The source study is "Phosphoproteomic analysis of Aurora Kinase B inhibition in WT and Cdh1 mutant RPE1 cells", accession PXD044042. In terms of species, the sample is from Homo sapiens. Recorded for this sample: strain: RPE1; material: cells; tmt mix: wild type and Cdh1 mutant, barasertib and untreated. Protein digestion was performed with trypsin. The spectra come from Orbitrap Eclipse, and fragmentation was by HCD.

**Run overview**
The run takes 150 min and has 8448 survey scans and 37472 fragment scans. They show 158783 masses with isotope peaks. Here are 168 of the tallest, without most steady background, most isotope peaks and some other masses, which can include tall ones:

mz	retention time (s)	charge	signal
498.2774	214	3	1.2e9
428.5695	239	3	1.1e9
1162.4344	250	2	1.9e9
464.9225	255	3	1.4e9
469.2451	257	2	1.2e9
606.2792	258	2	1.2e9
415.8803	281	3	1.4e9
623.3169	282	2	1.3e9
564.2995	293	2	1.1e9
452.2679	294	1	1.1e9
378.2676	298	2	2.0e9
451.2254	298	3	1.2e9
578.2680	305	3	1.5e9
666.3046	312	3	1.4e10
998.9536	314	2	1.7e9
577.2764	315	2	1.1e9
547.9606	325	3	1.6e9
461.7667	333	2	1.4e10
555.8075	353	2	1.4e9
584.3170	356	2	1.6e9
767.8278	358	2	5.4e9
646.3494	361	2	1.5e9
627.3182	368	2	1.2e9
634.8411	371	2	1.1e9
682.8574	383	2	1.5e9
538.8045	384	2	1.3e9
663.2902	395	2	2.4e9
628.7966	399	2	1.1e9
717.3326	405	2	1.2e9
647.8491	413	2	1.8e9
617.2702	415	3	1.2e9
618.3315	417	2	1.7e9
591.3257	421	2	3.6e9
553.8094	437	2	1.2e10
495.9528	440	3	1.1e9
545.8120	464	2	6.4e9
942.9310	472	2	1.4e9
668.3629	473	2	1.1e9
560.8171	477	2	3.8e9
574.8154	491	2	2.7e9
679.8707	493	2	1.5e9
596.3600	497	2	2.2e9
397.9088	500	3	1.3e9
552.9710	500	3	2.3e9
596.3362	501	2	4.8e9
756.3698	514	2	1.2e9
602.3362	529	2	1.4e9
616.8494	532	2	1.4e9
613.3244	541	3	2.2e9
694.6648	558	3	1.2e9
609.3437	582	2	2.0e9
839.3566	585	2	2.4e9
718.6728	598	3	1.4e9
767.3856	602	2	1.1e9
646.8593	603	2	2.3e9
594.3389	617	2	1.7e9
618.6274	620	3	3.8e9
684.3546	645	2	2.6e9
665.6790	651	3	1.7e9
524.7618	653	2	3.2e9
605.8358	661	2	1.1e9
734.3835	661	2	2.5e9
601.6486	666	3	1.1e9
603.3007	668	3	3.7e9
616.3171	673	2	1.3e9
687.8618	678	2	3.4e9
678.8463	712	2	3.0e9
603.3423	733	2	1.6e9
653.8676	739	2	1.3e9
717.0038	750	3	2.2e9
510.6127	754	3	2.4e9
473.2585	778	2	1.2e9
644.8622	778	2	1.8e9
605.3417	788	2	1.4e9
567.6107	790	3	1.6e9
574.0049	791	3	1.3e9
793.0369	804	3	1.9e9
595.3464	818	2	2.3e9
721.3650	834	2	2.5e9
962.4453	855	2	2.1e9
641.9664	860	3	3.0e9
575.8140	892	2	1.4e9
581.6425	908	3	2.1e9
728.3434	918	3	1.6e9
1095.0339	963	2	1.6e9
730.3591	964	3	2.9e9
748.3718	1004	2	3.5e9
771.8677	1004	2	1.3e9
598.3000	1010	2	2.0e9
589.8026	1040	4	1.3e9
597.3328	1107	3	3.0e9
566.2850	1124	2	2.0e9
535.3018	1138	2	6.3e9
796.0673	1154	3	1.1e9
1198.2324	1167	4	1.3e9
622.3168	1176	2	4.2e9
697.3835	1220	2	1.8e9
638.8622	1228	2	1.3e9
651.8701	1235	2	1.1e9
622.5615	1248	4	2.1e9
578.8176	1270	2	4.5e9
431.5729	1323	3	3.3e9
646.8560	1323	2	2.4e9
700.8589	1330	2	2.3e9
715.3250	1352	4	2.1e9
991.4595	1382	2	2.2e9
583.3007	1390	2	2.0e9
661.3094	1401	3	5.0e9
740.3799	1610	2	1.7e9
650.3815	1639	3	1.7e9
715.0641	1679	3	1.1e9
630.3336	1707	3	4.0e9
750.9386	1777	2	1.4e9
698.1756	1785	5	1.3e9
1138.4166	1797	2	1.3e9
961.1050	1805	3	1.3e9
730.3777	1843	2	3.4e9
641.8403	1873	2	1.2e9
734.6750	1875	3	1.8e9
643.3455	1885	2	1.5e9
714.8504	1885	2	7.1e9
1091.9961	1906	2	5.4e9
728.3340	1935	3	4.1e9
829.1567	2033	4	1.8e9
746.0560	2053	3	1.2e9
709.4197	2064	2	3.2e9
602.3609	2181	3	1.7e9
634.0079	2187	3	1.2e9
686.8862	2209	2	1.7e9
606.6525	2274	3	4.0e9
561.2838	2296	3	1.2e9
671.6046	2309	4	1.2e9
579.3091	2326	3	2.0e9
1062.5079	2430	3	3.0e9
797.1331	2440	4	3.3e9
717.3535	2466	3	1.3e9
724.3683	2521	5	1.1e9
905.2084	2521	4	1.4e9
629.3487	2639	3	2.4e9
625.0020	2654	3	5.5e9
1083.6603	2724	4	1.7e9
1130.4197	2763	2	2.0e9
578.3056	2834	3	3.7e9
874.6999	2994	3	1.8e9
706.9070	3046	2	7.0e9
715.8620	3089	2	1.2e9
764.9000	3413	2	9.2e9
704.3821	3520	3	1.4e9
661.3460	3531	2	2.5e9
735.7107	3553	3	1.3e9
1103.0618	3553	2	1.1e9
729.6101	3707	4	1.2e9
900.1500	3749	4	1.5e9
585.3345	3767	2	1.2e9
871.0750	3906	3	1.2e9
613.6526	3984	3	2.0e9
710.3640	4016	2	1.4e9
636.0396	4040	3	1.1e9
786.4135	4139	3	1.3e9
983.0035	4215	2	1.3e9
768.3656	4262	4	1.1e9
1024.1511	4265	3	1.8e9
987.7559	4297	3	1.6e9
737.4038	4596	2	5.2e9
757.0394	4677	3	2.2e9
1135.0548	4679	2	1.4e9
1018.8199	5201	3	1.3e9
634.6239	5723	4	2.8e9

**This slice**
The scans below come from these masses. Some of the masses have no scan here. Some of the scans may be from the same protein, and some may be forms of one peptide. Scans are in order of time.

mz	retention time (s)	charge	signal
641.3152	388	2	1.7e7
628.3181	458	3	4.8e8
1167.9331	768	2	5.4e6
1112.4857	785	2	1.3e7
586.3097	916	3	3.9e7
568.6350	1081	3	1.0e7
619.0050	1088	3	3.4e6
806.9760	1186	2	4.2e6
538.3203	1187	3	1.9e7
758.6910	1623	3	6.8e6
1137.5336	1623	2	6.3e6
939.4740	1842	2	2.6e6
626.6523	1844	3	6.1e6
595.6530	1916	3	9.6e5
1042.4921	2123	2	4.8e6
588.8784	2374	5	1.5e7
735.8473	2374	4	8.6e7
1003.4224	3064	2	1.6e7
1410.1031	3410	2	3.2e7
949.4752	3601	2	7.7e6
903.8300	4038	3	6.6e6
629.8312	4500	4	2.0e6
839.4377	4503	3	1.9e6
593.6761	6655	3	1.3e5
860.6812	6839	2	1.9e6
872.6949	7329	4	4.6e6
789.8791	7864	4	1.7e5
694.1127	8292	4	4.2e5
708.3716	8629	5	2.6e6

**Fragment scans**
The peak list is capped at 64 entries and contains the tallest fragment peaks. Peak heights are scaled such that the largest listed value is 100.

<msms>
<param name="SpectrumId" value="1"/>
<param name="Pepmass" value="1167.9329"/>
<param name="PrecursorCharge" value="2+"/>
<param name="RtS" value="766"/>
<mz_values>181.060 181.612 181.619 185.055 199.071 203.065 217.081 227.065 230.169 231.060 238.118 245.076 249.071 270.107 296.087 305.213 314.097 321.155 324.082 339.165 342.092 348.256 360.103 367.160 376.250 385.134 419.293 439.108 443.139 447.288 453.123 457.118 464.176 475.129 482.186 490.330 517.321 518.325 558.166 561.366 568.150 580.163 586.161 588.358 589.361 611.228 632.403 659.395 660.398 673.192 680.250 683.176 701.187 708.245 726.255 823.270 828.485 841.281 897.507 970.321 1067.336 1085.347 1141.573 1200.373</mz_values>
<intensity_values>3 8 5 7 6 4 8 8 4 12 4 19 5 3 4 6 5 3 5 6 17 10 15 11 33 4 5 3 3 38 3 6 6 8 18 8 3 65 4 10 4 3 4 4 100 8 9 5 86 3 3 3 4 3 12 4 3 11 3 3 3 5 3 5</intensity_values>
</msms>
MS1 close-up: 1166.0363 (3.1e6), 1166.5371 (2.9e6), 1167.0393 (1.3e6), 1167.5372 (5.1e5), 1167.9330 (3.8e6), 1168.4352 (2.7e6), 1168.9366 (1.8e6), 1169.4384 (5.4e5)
Putative peptide: not identified

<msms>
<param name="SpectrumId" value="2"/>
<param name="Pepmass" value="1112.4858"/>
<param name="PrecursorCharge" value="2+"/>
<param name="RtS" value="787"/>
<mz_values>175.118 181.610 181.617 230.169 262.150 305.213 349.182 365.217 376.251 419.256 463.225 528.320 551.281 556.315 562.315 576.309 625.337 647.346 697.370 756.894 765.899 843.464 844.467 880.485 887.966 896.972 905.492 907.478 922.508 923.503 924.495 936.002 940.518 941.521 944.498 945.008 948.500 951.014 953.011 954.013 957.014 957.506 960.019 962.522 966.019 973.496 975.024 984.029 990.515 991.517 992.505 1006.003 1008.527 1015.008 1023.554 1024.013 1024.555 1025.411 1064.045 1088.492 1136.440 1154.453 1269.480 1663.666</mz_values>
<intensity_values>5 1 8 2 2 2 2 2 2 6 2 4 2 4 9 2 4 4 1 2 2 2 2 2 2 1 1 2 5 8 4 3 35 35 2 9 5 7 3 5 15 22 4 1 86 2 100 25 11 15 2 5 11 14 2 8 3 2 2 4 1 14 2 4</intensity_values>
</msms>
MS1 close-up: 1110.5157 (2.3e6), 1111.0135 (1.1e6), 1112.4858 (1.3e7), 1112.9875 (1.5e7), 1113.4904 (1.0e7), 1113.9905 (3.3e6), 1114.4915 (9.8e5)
Putative peptide: no peptide assigned

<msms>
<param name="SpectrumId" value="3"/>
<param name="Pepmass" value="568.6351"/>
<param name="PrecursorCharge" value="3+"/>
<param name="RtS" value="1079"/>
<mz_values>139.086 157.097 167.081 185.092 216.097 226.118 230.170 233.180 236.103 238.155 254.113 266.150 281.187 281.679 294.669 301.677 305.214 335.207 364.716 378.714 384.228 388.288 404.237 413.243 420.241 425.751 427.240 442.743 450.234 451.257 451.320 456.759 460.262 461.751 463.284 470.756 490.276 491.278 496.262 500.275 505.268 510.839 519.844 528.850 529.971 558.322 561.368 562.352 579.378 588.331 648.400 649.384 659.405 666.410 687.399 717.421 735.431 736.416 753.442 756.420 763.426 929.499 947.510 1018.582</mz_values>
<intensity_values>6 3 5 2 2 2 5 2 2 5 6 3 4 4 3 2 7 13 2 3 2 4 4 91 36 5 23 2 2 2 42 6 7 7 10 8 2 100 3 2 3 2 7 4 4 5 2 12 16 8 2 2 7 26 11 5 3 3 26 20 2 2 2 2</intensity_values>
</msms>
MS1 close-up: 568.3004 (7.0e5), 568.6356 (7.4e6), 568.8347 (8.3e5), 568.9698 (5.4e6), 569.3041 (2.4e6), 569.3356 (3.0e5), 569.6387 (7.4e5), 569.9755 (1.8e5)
Putative peptide: [+304.2071]-DAPVS[+79.9663]PSSQK[+304.2071] (confident)
Source protein: Telomeric repeat-binding factor 2-interacting protein 1 (TERF2IP, Q9NYB0)
Peak identities:
mz,ion
157.097,internal PS-28
167.081,internal PS-18
185.092,internal PS
216.097,internal SQ
281.679,y2-17^2
305.214,cleaved tag
420.241,b1
425.751,y5^2
451.320,y1
460.262,y6-98^2
463.284,a2
491.278,b2
558.322,y8-98^2
561.368,y2-18
562.352,y2-17
579.378,y2
588.331,b3
648.400,y3-18
649.384,y3-17
659.405,a4
666.410,y3
687.399,b4
735.431,y4-18
736.416,y4-17
753.442,y4
756.420,b5-98
1018.582,y7-98

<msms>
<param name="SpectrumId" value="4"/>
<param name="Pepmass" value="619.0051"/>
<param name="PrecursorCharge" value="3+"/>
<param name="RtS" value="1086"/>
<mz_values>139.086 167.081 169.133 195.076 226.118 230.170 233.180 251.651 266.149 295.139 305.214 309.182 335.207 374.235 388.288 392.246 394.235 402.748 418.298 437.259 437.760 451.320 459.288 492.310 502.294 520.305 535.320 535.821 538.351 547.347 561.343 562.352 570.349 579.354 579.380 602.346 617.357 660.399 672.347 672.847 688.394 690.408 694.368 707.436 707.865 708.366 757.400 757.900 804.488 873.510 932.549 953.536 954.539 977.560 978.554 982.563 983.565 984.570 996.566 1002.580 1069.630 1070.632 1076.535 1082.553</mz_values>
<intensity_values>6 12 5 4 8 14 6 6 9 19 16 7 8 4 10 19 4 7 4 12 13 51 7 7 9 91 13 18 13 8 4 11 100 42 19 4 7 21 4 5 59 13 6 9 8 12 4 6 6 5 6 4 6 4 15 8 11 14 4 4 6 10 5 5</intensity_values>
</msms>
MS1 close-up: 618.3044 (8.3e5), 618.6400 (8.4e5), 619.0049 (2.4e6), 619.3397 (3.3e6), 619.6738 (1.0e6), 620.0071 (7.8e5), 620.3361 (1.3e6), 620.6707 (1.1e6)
Putative peptide: [+304.2071]-SQPAPVS[+79.9663]PQQK[+304.2071] (confident)
Source protein: Krueppel-like factor 10 (KLF10, Q13118)
Peak identities:
mz,ion
226.118,internal QP
266.149,internal PAP
305.214,cleaved tag
392.246,b1
394.235,y4-17^2
402.748,y4^2
437.259,y5-98^2
437.760,y5-98^2 M+1
451.320,y1
492.310,a2
502.294,b2-18
520.305,b2
535.320,y7-98^2
562.352,y2-17
579.380,y2
617.357,b3
660.399,a4
688.394,b4
690.408,y3-17
707.436,y3
804.488,y4
873.510,y5-98
953.536,b7-98
1069.630,y7-98

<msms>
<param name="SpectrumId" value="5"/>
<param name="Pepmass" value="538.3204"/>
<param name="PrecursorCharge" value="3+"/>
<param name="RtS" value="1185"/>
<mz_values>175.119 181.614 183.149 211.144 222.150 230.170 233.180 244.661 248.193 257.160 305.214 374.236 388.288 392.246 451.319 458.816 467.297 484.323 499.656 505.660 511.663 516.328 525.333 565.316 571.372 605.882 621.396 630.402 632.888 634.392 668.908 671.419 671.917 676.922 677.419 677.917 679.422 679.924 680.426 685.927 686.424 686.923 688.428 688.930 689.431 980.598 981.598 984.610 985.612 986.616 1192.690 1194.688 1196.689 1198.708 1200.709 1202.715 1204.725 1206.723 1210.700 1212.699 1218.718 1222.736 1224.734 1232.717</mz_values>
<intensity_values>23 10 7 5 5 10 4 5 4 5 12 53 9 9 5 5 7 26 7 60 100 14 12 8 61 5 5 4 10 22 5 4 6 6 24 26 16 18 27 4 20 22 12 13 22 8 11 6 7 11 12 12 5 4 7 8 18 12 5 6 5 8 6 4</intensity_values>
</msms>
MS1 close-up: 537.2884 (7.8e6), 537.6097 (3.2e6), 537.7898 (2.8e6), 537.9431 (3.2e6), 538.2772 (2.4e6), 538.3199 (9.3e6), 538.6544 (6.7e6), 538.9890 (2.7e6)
Putative peptide: [+304.2071]-S[+79.9663]PQK[+304.2071]PIVR (confident)
Source protein: Serine/threonine-protein kinase B-raf (BRAF, P15056)
Peak identities:
mz,ion
175.119,y1
257.160,y2-17
305.214,cleaved tag
458.816,y5^2
467.297,y4-17
484.323,y4
505.660,precursor-98^3
516.328,b4-98^2
565.316,b4^2
571.372,y7^2
621.396,b6-98^2

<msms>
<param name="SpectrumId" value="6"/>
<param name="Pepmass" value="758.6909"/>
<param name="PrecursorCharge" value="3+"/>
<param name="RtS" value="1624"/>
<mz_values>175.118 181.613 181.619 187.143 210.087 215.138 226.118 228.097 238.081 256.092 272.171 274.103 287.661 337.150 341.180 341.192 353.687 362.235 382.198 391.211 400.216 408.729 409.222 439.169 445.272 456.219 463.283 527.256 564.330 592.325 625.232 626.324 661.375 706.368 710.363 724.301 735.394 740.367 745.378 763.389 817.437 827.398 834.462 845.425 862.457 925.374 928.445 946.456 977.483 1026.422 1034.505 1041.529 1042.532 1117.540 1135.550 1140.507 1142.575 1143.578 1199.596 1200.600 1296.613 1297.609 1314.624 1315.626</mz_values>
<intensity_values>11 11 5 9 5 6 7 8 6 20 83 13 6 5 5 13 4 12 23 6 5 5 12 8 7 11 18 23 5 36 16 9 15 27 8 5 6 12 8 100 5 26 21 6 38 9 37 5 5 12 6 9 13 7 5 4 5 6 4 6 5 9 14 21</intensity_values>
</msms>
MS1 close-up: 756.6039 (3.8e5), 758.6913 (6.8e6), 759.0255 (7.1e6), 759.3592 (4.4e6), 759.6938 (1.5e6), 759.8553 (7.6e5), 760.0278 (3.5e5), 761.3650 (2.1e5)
Putative peptide: [+304.2071]-GTENGVNGTLTSNVADS[+79.9663]PR picked at isotope +1 (fairly confident)
Source protein: Translocating chain-associated membrane protein 1 (TRAM1, Q15629)
Peak identities:
mz,ion
175.118,y1
187.143,internal TL-28
215.138,internal TL
272.171,y2
341.192,y3-98
362.235,b1
439.169,y3
445.272,b2-18
456.219,y4-98
463.283,b2
527.256,y5-98
564.330,a3
592.325,b3
625.232,y5
626.324,y6-98
706.368,b4
724.301,y6
735.394,a5
740.367,y7-98
745.378,b5-18
763.389,b5
827.398,y8-98
834.462,a6
845.425,b6-17
862.457,b6
925.374,y8
928.445,y9-98
1026.422,y9
1041.529,y10-98
1042.532,y10-98 M+1
1117.540,b9-17
1142.575,y11-98
1143.578,y11-98 M+1
1199.596,y12-98
1200.600,y12-98 M+1

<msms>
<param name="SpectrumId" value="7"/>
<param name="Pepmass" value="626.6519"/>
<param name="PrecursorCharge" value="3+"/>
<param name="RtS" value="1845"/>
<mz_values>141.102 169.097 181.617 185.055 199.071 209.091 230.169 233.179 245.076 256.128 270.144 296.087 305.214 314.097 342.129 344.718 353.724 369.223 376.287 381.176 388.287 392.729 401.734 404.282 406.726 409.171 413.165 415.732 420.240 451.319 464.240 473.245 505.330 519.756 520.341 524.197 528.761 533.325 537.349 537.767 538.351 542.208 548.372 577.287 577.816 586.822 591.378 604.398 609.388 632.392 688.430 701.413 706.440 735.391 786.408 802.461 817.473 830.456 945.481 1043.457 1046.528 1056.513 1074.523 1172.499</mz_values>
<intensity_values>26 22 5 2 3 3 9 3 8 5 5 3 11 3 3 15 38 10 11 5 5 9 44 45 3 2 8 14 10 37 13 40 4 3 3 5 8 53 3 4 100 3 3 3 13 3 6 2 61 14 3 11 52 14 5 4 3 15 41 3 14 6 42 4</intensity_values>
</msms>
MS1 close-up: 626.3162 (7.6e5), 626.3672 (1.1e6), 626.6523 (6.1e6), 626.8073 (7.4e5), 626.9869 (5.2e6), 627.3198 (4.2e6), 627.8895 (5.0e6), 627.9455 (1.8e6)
Putative peptide: [+304.2071]-VEVS[+79.9663]EDEPASK[+304.2071] (confident)
Source protein: Surfeit locus protein 6 (SURF6, O75683)
Peak identities:
mz,ion
141.102,internal PA-28
169.097,internal PA
245.076,internal ED
256.128,internal PAS
305.214,cleaved tag
342.129,internal DEP
344.718,y4-18^2
353.724,y4^2
376.287,a1
404.282,b1
413.165,internal DEPA
451.319,y1
505.330,a2
520.341,y2-18
533.325,b2
538.351,y2
591.378,y3-18
604.398,a3
609.388,y3
632.392,b3
688.430,y4-18
701.413,b4-98
706.440,y4
817.473,y5-18
830.456,b5-98
945.481,b6-98
1043.457,b6
1074.523,b7-98
1172.499,b7

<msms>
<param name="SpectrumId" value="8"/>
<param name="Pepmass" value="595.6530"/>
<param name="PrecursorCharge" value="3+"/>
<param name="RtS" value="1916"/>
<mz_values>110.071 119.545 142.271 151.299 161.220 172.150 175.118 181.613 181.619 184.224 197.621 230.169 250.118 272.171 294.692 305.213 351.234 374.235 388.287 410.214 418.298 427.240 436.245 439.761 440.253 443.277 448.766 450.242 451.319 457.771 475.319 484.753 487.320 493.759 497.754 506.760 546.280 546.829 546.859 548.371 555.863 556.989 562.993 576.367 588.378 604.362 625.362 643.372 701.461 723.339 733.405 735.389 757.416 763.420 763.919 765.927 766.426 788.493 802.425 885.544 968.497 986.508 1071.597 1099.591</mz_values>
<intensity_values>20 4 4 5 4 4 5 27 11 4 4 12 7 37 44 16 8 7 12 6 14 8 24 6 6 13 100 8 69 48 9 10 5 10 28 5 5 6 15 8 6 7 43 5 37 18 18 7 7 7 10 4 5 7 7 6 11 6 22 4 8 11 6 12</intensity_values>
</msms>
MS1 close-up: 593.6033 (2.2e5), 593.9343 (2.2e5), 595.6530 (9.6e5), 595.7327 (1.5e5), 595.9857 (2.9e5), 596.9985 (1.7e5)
Putative peptide: [+304.2071]-LGEES[+79.9663]PSLHK[+304.2071] (confident)
Source protein: tRNA-dihydrouridine(20) synthase [NAD(P)+]-like (DUS2, Q9NX74)
Peak identities:
mz,ion
110.071,Imm-H
294.692,y2^2
305.213,cleaved tag
351.234,y3^2
418.298,b1
443.277,y5^2
451.319,y1
475.319,b2
562.993,precursor-98^3
576.367,a3
588.378,y2
604.362,b3
701.461,y3
733.405,b4
788.493,y4
802.425,b5-98
885.544,y5
986.508,b7-98
1099.591,b8-98

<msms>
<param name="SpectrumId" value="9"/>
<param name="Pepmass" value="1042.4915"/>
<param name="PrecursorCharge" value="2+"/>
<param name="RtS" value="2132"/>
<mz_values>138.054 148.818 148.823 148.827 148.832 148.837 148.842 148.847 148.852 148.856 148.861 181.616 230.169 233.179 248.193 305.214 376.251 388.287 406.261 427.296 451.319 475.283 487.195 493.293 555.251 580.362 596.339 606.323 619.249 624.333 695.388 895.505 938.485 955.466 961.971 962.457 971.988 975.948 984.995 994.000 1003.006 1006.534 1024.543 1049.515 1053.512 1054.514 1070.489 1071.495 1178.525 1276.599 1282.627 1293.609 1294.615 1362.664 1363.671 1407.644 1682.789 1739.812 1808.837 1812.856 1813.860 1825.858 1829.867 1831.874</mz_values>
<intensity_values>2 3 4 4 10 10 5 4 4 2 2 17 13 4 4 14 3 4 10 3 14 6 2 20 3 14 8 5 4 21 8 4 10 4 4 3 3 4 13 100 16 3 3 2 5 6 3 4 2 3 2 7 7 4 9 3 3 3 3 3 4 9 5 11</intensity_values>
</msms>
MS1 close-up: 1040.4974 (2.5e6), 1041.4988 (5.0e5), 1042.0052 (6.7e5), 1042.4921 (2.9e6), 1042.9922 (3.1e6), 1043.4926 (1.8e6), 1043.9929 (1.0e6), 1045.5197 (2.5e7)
Putative peptide: [+304.2071]-TSMPS[+79.9663]GDESIDEK[+304.2071] (confident)
Source protein: DNA excision repair protein ERCC-6 (ERCC6, Q03468)
Peak identities:
mz,ion
305.214,cleaved tag
406.261,b1
451.319,y1
475.283,b2-18
493.293,b2
580.362,y2
596.339,a3
606.323,b3-18
624.333,b3
695.388,y3
895.505,y5
962.457,b7-98
1006.534,y6-18
1024.543,y6
1178.525,b9-98
1362.664,y10-98

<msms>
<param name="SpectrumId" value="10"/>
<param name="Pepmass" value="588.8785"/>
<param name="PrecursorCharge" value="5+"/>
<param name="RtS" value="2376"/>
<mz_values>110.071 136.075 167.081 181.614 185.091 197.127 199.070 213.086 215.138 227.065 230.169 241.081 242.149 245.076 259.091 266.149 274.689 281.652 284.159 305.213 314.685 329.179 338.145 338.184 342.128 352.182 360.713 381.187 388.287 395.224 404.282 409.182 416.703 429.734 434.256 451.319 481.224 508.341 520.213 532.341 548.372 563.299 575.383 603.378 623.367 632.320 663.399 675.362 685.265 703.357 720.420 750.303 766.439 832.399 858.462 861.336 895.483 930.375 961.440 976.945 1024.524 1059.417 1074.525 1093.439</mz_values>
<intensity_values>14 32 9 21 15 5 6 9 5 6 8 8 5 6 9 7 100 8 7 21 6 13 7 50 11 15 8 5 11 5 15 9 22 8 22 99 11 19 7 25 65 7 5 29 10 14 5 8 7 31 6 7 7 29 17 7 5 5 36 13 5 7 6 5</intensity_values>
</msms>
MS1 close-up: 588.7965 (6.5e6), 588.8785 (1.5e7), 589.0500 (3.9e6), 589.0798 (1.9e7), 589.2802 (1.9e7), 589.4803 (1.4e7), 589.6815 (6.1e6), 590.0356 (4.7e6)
Putative peptide: [+304.2071]-EES[+79.9663]AEELQAAEHPDEVEDPK[+304.2071] (confident)
Source protein: Small acidic protein (SMAP, O00193)
Peak identities:
mz,ion
110.071,Imm-H
185.091,internal PD-28
213.086,internal PD
227.065,internal DE-18
241.081,internal EE-18
242.149,internal LQ
245.076,internal DE
259.091,internal EE
274.689,y2^2
305.213,cleaved tag
338.145,internal AEH
342.128,internal PDE
409.182,internal AAEH
434.256,b1
451.319,y1
548.372,y2
563.299,b2
632.320,b3-98
663.399,y3
685.265,internal PDEVED
703.357,b4-98
832.399,b5-98
930.375,b5
961.440,b6-98
1059.417,b6
1074.525,b7-98

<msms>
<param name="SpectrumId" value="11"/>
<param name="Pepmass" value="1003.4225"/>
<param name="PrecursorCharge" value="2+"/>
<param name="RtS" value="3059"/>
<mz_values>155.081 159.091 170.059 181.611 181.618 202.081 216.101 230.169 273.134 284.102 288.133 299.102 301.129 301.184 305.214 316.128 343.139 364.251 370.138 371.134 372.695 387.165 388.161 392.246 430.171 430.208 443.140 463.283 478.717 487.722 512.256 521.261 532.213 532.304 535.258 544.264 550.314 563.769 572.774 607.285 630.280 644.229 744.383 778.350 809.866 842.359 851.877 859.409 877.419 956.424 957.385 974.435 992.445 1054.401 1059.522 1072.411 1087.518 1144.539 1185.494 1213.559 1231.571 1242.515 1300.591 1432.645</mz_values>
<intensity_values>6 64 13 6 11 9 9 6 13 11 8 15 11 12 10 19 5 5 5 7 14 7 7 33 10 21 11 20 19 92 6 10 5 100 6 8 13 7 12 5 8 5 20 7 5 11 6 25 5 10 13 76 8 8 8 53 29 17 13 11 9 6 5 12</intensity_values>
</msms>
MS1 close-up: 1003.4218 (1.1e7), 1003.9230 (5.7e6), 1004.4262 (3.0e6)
Putative peptide: [+304.2071]-SAS[+79.9663]PDDDLGSSNWEAA (confident)
Source protein: Small acidic protein (SMAP, O00193)
Peak identities:
mz,ion
159.091,Imm-W
202.081,internal SN
273.134,internal NW-28
288.133,internal WE-28
301.129,internal NW
305.214,cleaved tag
316.128,internal WE
364.251,a1
387.165,internal WEA
388.161,internal SNW
392.246,b1
430.171,internal NWE
443.140,internal PDDD
463.283,b2
532.304,b3-98
630.280,b3
744.383,b5-98
842.359,b5
859.409,b6-98
957.385,b6
974.435,b7-98
1054.401,b7-18
1072.411,b7
1087.518,b8-98
1144.539,b9-98
1185.494,b8
1231.571,b10-98
1242.515,b9
1432.645,b12-98

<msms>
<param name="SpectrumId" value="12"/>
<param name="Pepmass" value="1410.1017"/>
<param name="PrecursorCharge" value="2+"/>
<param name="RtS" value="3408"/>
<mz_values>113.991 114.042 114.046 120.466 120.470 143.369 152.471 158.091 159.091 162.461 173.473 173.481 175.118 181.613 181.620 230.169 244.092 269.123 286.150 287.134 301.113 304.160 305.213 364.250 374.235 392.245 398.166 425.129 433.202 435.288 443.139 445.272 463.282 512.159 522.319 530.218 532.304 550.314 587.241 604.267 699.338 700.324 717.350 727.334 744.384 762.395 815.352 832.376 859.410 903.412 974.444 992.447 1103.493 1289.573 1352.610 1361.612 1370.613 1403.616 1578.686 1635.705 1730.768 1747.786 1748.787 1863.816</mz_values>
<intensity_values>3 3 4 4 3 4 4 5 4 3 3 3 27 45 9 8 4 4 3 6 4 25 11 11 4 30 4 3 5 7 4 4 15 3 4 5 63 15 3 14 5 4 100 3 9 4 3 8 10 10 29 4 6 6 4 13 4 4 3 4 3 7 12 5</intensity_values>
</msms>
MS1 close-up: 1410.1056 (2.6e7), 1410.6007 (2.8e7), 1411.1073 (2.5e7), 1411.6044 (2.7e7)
Putative peptide: [+304.2071]-SASPDDDLGS[+79.9663]SNWEAADLGNEER (tentative); [+304.2071]-SASPDDDLGSS[+79.9663]NWEAADLGNEER (doubtful); [+304.2071]-SAS[+79.9663]PDDDLGSSNWEAADLGNEER (doubtful)
The site of the modification is ambiguous.
Source protein: Small acidic protein (SMAP, O00193)
Peak identities (first sequence):
mz,ion
158.091,y1-17
159.091,Imm-W
175.118,y1
244.092,internal NE
286.150,y2-18
287.134,y2-17
301.113,internal GNE
304.160,y2
305.213,cleaved tag
364.250,a1
392.245,b1
433.202,y3
435.288,a2
443.139,internal PDDD
445.272,b2-18
463.282,b2
522.319,a3
530.218,y4-17
532.304,b3-18
550.314,b3
587.241,y5-17
604.267,y5
699.338,y6-18
700.324,y6-17
717.350,y6
744.384,b5-18
762.395,b5
815.352,y7-17
832.376,y7
859.410,b6-18
903.412,y8
974.444,y9
992.447,b7
1103.493,y10
1289.573,y11
1403.616,y12

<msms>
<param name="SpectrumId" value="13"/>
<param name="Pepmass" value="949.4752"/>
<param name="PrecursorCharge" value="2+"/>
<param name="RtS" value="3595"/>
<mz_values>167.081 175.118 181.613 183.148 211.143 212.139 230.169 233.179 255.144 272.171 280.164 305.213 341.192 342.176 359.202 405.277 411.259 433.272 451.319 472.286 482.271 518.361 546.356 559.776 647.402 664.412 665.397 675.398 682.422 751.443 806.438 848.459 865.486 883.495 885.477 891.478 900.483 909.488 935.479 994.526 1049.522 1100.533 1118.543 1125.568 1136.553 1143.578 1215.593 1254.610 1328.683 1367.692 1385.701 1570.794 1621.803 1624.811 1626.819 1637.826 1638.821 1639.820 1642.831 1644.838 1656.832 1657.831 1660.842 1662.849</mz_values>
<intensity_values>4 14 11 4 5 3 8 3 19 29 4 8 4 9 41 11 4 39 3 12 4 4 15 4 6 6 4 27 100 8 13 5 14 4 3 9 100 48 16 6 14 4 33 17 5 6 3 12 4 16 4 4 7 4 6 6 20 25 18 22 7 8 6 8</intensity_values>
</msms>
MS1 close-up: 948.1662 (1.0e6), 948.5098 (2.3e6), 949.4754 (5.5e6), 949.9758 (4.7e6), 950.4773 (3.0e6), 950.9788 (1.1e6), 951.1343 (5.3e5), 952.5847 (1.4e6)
Putative peptide: [+304.2071]-QLEMENS[+79.9663]PLLSPR (confident)
Source protein: Band 4.1-like protein 5 (EPB41L5, Q9HCM4)
Peak identities:
mz,ion
175.118,y1
183.148,internal PL-28
211.143,internal PL
255.144,y2-17
272.171,y2
305.213,cleaved tag
341.192,y3-18
342.176,y3-17
359.202,y3
405.277,a1
411.259,internal PLLS
433.272,b1
472.286,y4
518.361,a2
546.356,b2
647.402,a3
664.412,y6-18
665.397,y6-17
675.398,b3
682.422,y6
751.443,y7-98
806.438,b4
865.486,y8-98
900.483,precursor-98^2
935.479,b5
994.526,y9-98
1049.522,b6
1118.543,b7-98
1125.568,y10-98
1215.593,b8-98
1254.610,y11-98
1328.683,b9-98
1367.692,y12-98

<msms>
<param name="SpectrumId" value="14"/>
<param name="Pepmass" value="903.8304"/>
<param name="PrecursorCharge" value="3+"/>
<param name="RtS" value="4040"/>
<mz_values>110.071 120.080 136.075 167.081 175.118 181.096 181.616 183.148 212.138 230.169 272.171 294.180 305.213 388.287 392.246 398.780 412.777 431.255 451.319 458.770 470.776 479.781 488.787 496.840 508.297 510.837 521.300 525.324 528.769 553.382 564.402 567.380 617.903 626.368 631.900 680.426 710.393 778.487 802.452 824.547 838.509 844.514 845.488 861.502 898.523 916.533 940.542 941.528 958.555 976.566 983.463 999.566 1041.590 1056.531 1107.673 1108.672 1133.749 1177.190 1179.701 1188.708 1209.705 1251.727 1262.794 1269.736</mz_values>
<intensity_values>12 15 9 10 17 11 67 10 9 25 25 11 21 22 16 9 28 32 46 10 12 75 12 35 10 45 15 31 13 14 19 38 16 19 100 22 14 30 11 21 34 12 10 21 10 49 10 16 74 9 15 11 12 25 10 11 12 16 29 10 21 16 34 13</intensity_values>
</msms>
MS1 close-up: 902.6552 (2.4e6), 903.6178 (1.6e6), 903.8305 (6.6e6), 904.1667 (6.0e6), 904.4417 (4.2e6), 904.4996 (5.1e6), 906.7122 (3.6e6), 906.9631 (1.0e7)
Putative peptide: [+304.2071]-SK[+304.2071]PVLEPLT[+79.9663]PPLGS[+79.9663]PRPR (confident)
Source protein: Pleckstrin homology domain-containing family G member 2 (PLEKHG2, Q9H7P9)
Peak identities:
mz,ion
175.118,y1
272.171,y2
305.213,cleaved tag
392.246,b1
412.777,b2^2
431.255,y8-98^2
479.781,y9-98^2
508.297,y4-17
510.837,b4^2
525.324,y4
528.769,y9^2
567.380,b5^2
631.900,b6^2
680.426,b7^2
778.487,b9-98^2
824.547,b2
861.502,y8-98
958.555,y9-98
1056.531,y9
1133.749,b5
1262.794,b6

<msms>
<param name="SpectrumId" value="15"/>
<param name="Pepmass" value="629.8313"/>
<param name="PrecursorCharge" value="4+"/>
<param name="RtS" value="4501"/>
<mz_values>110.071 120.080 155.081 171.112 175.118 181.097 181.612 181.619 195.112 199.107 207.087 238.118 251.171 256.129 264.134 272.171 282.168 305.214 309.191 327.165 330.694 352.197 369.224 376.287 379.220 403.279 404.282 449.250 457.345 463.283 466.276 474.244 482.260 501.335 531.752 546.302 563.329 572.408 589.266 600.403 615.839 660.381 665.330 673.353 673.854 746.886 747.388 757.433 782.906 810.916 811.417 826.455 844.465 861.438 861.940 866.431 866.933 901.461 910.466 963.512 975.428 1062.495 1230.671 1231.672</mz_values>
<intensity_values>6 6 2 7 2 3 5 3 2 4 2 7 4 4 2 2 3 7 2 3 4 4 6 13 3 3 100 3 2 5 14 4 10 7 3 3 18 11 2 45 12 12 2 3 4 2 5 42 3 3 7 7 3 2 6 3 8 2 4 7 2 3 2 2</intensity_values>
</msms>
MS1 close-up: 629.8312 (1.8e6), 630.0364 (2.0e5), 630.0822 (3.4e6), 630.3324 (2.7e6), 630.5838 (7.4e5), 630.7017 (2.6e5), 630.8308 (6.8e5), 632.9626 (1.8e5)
Putative peptide: [+304.2071]-VPVPTGAFDGPLHS[+79.9663]PPPPPPR (confident)
Source protein: Son of sevenless homolog 2 (SOS2, Q07890)
Peak identities:
mz,ion
110.071,Imm-H
120.080,Imm-F
155.081,internal GP
171.112,internal PT-28
175.118,y1
181.097,internal PT-18
195.112,internal PP
199.107,internal PT
238.118,internal PTG-18
256.129,internal PTG
272.171,y2
282.168,y5^2
305.214,cleaved tag
327.165,internal PTGA
330.694,y6^2
352.197,y3-17
369.224,y3
376.287,a1
379.220,y7^2
404.282,b1
449.250,y4-17
466.276,y4
482.260,y9-98^2
501.335,b2
546.302,y5-17
563.329,y5
572.408,a3
600.403,b3
615.839,y12-98^2
660.381,y6
673.353,y13-98^2
673.854,y13-98^2 M+1
746.886,y14-98^2
757.433,y7
810.916,y16-98^2
826.455,y8-98
861.438,y17-98^2
963.512,y9-98
1230.671,y12-98
1231.672,y12-98 M+1

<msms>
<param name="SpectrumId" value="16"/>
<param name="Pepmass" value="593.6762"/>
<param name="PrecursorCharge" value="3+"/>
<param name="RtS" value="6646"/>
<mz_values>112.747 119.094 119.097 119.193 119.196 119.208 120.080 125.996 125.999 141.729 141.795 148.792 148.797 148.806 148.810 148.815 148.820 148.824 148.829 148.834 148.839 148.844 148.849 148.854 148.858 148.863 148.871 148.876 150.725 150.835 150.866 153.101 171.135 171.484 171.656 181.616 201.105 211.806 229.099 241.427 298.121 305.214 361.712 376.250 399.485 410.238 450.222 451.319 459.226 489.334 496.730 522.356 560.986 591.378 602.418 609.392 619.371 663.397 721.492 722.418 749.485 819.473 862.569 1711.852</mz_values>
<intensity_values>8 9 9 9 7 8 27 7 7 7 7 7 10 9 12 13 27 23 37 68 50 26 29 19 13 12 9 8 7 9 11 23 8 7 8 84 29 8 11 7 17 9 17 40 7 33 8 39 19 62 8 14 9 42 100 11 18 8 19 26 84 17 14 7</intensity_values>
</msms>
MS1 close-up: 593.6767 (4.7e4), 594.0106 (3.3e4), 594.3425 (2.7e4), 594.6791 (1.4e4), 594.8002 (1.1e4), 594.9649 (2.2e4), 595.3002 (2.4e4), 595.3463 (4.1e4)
Putative peptide: [+304.2071]-AILFLPMS[+79.9663]AK[+304.2071] (confident)
Source protein: Fibroblast growth factor 2 (FGF2, P09038)
Peak identities:
mz,ion
120.080,Imm-F
201.105,internal PM-28
229.099,internal PM
305.214,cleaved tag
361.712,y4-98^2
376.250,b1
410.238,y5-98^2
450.222,y5-18^2
451.319,y1
459.226,y5^2
489.334,b2
522.356,y2
591.378,y3-98
602.418,b3
721.492,a4
722.418,y4-98
749.485,b4
819.473,y5-98
862.569,b5

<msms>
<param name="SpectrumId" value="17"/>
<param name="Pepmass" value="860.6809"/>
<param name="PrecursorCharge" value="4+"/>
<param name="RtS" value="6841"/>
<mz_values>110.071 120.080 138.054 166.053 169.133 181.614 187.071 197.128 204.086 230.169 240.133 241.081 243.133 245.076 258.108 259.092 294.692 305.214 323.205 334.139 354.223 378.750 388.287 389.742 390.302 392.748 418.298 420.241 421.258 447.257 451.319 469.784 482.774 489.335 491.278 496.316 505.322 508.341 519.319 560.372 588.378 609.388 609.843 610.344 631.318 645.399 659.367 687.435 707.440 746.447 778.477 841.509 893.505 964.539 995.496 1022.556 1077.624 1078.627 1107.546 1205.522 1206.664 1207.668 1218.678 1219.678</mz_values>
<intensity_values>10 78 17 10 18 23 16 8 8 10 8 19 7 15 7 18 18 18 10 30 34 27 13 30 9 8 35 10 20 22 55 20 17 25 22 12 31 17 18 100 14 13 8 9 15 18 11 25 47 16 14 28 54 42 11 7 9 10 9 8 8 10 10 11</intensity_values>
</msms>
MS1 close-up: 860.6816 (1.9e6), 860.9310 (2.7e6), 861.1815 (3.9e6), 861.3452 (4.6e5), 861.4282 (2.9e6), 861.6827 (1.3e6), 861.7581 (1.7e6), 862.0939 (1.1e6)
Putative peptide: unassigned

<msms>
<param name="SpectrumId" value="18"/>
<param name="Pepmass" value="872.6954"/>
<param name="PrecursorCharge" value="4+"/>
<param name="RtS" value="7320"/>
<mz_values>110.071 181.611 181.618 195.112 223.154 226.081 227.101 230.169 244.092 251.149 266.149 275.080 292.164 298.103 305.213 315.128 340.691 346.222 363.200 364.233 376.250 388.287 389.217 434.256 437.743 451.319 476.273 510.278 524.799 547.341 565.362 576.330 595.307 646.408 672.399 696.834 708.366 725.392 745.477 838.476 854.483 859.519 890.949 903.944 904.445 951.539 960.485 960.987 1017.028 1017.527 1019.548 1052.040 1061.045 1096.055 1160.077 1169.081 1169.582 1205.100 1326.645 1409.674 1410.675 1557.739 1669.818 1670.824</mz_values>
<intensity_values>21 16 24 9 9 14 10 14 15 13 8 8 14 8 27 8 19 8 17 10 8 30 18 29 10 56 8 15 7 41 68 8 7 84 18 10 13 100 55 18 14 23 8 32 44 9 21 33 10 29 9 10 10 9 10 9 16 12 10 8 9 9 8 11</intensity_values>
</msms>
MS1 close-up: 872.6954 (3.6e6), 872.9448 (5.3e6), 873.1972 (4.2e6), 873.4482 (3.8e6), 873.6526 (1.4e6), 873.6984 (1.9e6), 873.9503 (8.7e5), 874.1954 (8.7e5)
Putative peptide: [+304.2071]-ELVVNC[+57.0215]C[+57.0215]TEFIHLISSEANEIC[+57.0215]NK[+304.2071] (confident)
Source protein: Protein Dr1 (DR1, Q01658)
Peak identities:
mz,ion
110.071,Imm-H
223.154,internal IH-28
226.081,internal NE-18
244.092,internal NE
251.149,internal IH
275.080,internal NC[+57.0215]
305.213,cleaved tag
315.128,internal EAN
363.200,y3^2
364.233,internal IHL
434.256,b1
451.319,y1
547.341,b2
565.362,y2
646.408,b3
708.366,y3-17
725.392,y3
745.477,b4
838.476,y4
859.519,b5
903.944,b12^2
904.445,b12^2 M+1
960.485,b13^2
960.987,b13^2 M+1
1017.028,b14^2
1019.548,b6
1052.040,b15-17^2
1096.055,y16-17^2
1160.077,b17-17^2
1409.674,b9
1410.675,b9 M+1
1669.818,b11
1670.824,b11 M+1

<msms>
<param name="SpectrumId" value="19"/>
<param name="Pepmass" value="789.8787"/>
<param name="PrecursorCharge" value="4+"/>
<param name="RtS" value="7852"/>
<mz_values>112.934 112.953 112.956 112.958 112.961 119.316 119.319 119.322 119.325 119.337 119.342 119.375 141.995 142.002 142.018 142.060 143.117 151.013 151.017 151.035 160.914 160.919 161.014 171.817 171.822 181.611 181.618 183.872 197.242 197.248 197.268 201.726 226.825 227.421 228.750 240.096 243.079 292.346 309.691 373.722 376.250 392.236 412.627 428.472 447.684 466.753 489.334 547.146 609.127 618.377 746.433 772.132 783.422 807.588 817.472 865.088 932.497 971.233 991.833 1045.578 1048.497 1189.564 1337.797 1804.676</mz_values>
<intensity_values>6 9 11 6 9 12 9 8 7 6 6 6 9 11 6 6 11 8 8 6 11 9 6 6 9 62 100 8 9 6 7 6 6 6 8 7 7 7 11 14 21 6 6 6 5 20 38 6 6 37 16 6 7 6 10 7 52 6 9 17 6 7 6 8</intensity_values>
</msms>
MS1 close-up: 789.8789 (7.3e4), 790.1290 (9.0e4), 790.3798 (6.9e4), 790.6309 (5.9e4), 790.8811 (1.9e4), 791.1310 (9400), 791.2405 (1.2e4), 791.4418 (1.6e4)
Putative peptide: [+304.2071]-AIEQADLLQEEDES[+79.9663]PRSVLEEMGLA (leaning); [+304.2071]-AIEQADLLQEEDESPRS[+79.9663]VLEEMGLA (doubtful)
The site of the modification is ambiguous.
Source protein: AP-1 complex subunit sigma-1A (AP1S1, P61966)
Peak identities (first sequence):
mz,ion
376.250,b1
489.334,b2
618.377,b3
746.433,b4
817.472,b5
932.497,b6
1045.578,b7
1189.564,b18-17^2

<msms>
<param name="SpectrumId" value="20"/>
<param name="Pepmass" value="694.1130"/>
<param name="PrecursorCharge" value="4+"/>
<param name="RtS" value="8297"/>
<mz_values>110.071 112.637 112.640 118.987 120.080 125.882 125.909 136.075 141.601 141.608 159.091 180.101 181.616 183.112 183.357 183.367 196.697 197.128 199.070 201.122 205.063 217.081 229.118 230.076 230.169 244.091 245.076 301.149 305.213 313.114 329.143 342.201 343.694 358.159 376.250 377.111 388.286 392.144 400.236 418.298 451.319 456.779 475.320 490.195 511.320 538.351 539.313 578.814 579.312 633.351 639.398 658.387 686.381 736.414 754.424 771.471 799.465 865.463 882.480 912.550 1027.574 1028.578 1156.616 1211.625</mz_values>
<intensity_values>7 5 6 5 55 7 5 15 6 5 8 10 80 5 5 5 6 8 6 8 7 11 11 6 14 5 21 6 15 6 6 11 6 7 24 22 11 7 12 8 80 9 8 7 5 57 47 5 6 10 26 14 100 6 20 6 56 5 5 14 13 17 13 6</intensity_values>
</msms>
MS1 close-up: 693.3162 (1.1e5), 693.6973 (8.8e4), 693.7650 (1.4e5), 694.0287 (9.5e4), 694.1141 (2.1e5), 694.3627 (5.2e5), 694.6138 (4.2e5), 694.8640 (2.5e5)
Putative peptide: [+304.2071]-AYFILDEFLM[+15.9949]GGDVQDTSK[+304.2071] (confident)
Source protein: AP-1 complex subunit sigma-1A (AP1S1, P61966)
Peak identities:
mz,ion
120.080,Imm-F
136.075,Imm-Y
199.070,internal DT-18
201.122,internal LD-28
205.063,internal M[+15.9949]G
217.081,internal DT
229.118,internal LD
230.076,internal GGD
244.091,internal QD
245.076,internal DE
305.213,cleaved tag
329.143,internal GGDV
342.201,internal ILD
358.159,internal LDE
376.250,b1
377.111,internal M[+15.9949]GGD
392.144,internal DEF
451.319,y1
511.320,a2
538.351,y2
539.313,b2
639.398,y3
658.387,a3
686.381,b3
736.414,y4-18
754.424,y4
771.471,a4
799.465,b4
865.463,y5-17
882.480,y5
912.550,b5
1027.574,b6
1156.616,b7

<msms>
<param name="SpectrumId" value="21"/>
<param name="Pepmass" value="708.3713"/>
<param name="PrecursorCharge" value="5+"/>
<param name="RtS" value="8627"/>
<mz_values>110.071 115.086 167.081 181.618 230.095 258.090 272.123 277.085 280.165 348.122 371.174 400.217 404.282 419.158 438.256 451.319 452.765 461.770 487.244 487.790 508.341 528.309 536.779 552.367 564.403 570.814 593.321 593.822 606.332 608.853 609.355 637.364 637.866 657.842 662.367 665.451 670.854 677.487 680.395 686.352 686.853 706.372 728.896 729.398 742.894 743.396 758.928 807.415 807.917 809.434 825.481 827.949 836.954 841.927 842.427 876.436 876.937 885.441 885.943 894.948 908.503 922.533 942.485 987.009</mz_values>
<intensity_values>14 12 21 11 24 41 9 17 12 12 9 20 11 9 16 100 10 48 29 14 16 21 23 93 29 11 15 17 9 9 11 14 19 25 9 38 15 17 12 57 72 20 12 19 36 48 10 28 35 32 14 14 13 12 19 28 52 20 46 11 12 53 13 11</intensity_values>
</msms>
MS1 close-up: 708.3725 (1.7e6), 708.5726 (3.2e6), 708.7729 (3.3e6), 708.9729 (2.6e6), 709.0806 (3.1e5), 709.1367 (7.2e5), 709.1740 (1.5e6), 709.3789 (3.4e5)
Putative peptide: [+304.2071]-GPS[+79.9663]PLHVLEGLESSIAAEM[+15.9949]PSIPC[+57.0215]LTK[+304.2071] (confident)
Source protein: Pleckstrin homology domain-containing family G member 2 (PLEKHG2, Q9H7P9)
Peak identities:
mz,ion
110.071,Imm-H
230.095,internal PC[+57.0215]-28
258.090,internal PC[+57.0215]
272.123,internal AAE
277.085,internal EM[+15.9949]
348.122,internal AEM[+15.9949]
371.174,internal IPC[+57.0215]
419.158,internal AAEM[+15.9949]
438.256,b6-98^2
451.319,y1
452.765,y5-18^2
461.770,y5^2
487.244,b6^2
487.790,b7-98^2
528.309,b3-98
536.779,b7^2
552.367,y2
593.321,b8^2
593.822,b8^2 M+1
608.853,b9-98^2
609.355,b9-98^2 M+1
637.364,b10-98^2
637.866,b10-98^2 M+1
657.842,b9^2
665.451,y3
686.352,b10^2
686.853,b10^2 M+1
742.894,b11^2
743.396,b11^2 M+1
807.415,b12^2
807.917,b12^2 M+1
825.481,y4
841.927,b13-18^2
842.427,b13-18^2 M+1
885.441,b14-18^2
922.533,y5

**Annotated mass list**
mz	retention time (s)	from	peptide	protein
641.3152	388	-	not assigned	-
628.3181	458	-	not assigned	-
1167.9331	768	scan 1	not assigned	-
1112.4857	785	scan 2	not assigned	-
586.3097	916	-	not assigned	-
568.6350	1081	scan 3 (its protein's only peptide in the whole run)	[+304.2071]-DAPVS[+79.9663]PSSQK[+304.2071]	TERF2IP (rests on one peptide)
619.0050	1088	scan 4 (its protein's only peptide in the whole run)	[+304.2071]-SQPAPVS[+79.9663]PQQK[+304.2071]	KLF10 (rests on one peptide)
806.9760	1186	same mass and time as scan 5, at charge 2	[+304.2071]-S[+79.9663]PQK[+304.2071]PIVR	BRAF
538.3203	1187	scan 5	[+304.2071]-S[+79.9663]PQK[+304.2071]PIVR	BRAF
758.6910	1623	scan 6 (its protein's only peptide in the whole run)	[+304.2071]-GTENGVNGTLTSNVADS[+79.9663]PR picked at isotope +1	TRAM1 (rests on one peptide)
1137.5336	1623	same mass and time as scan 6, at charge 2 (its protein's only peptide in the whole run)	[+304.2071]-GTENGVNGTLTSNVADS[+79.9663]PR picked at isotope +1	TRAM1 (rests on one peptide)
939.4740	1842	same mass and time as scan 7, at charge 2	[+304.2071]-VEVS[+79.9663]EDEPASK[+304.2071]	SURF6
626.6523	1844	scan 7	[+304.2071]-VEVS[+79.9663]EDEPASK[+304.2071]	SURF6
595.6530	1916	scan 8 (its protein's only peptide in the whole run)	[+304.2071]-LGEES[+79.9663]PSLHK[+304.2071]	DUS2 (rests on one peptide)
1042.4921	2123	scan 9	[+304.2071]-TSMPS[+79.9663]GDESIDEK[+304.2071]	ERCC6
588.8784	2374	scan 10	[+304.2071]-EES[+79.9663]AEELQAAEHPDEVEDPK[+304.2071]	SMAP
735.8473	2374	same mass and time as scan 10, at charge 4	[+304.2071]-EES[+79.9663]AEELQAAEHPDEVEDPK[+304.2071]	SMAP
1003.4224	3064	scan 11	[+304.2071]-SAS[+79.9663]PDDDLGSSNWEAA	SMAP
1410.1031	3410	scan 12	[+304.2071]-SASPDDDLGS[+79.9663]SNWEAADLGNEER (site uncertain)	SMAP
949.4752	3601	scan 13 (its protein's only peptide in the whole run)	[+304.2071]-QLEMENS[+79.9663]PLLSPR	EPB41L5 (rests on one peptide)
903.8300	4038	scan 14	[+304.2071]-SK[+304.2071]PVLEPLT[+79.9663]PPLGS[+79.9663]PRPR	PLEKHG2
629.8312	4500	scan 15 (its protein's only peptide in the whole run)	[+304.2071]-VPVPTGAFDGPLHS[+79.9663]PPPPPPR	SOS2 (rests on one peptide)
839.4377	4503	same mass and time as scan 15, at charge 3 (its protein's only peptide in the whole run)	[+304.2071]-VPVPTGAFDGPLHS[+79.9663]PPPPPPR	SOS2 (rests on one peptide)
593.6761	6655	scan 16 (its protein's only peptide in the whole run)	[+304.2071]-AILFLPMS[+79.9663]AK[+304.2071]	FGF2 (rests on one peptide)
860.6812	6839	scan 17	not assigned	-
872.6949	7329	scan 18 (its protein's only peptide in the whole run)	[+304.2071]-ELVVNC[+57.0215]C[+57.0215]TEFIHLISSEANEIC[+57.0215]NK[+304.2071]	DR1 (rests on one peptide)
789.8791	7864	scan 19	[+304.2071]-AIEQADLLQEEDES[+79.9663]PRSVLEEMGLA (site uncertain)	AP1S1
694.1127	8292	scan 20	[+304.2071]-AYFILDEFLM[+15.9949]GGDVQDTSK[+304.2071]	AP1S1
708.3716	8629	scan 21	[+304.2071]-GPS[+79.9663]PLHVLEGLESSIAAEM[+15.9949]PSIPC[+57.0215]LTK[+304.2071]	PLEKHG2

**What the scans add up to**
- Scans 10, 11 and 12: 3 peptides of Small acidic protein (SMAP, O00193). These scans cover residues 15-37 and 145-164 of its 183 residues.
- Scans 14 and 21: 2 peptides of Pleckstrin homology domain-containing family G member 2 (PLEKHG2, Q9H7P9). These scans cover residues 437-454 and 608-634 of its 1386 residues.
- Scans 19 and 20: 2 peptides of AP-1 complex subunit sigma-1A (AP1S1, P61966). These scans cover residues 110-128 and 134-158 of its 158 residues.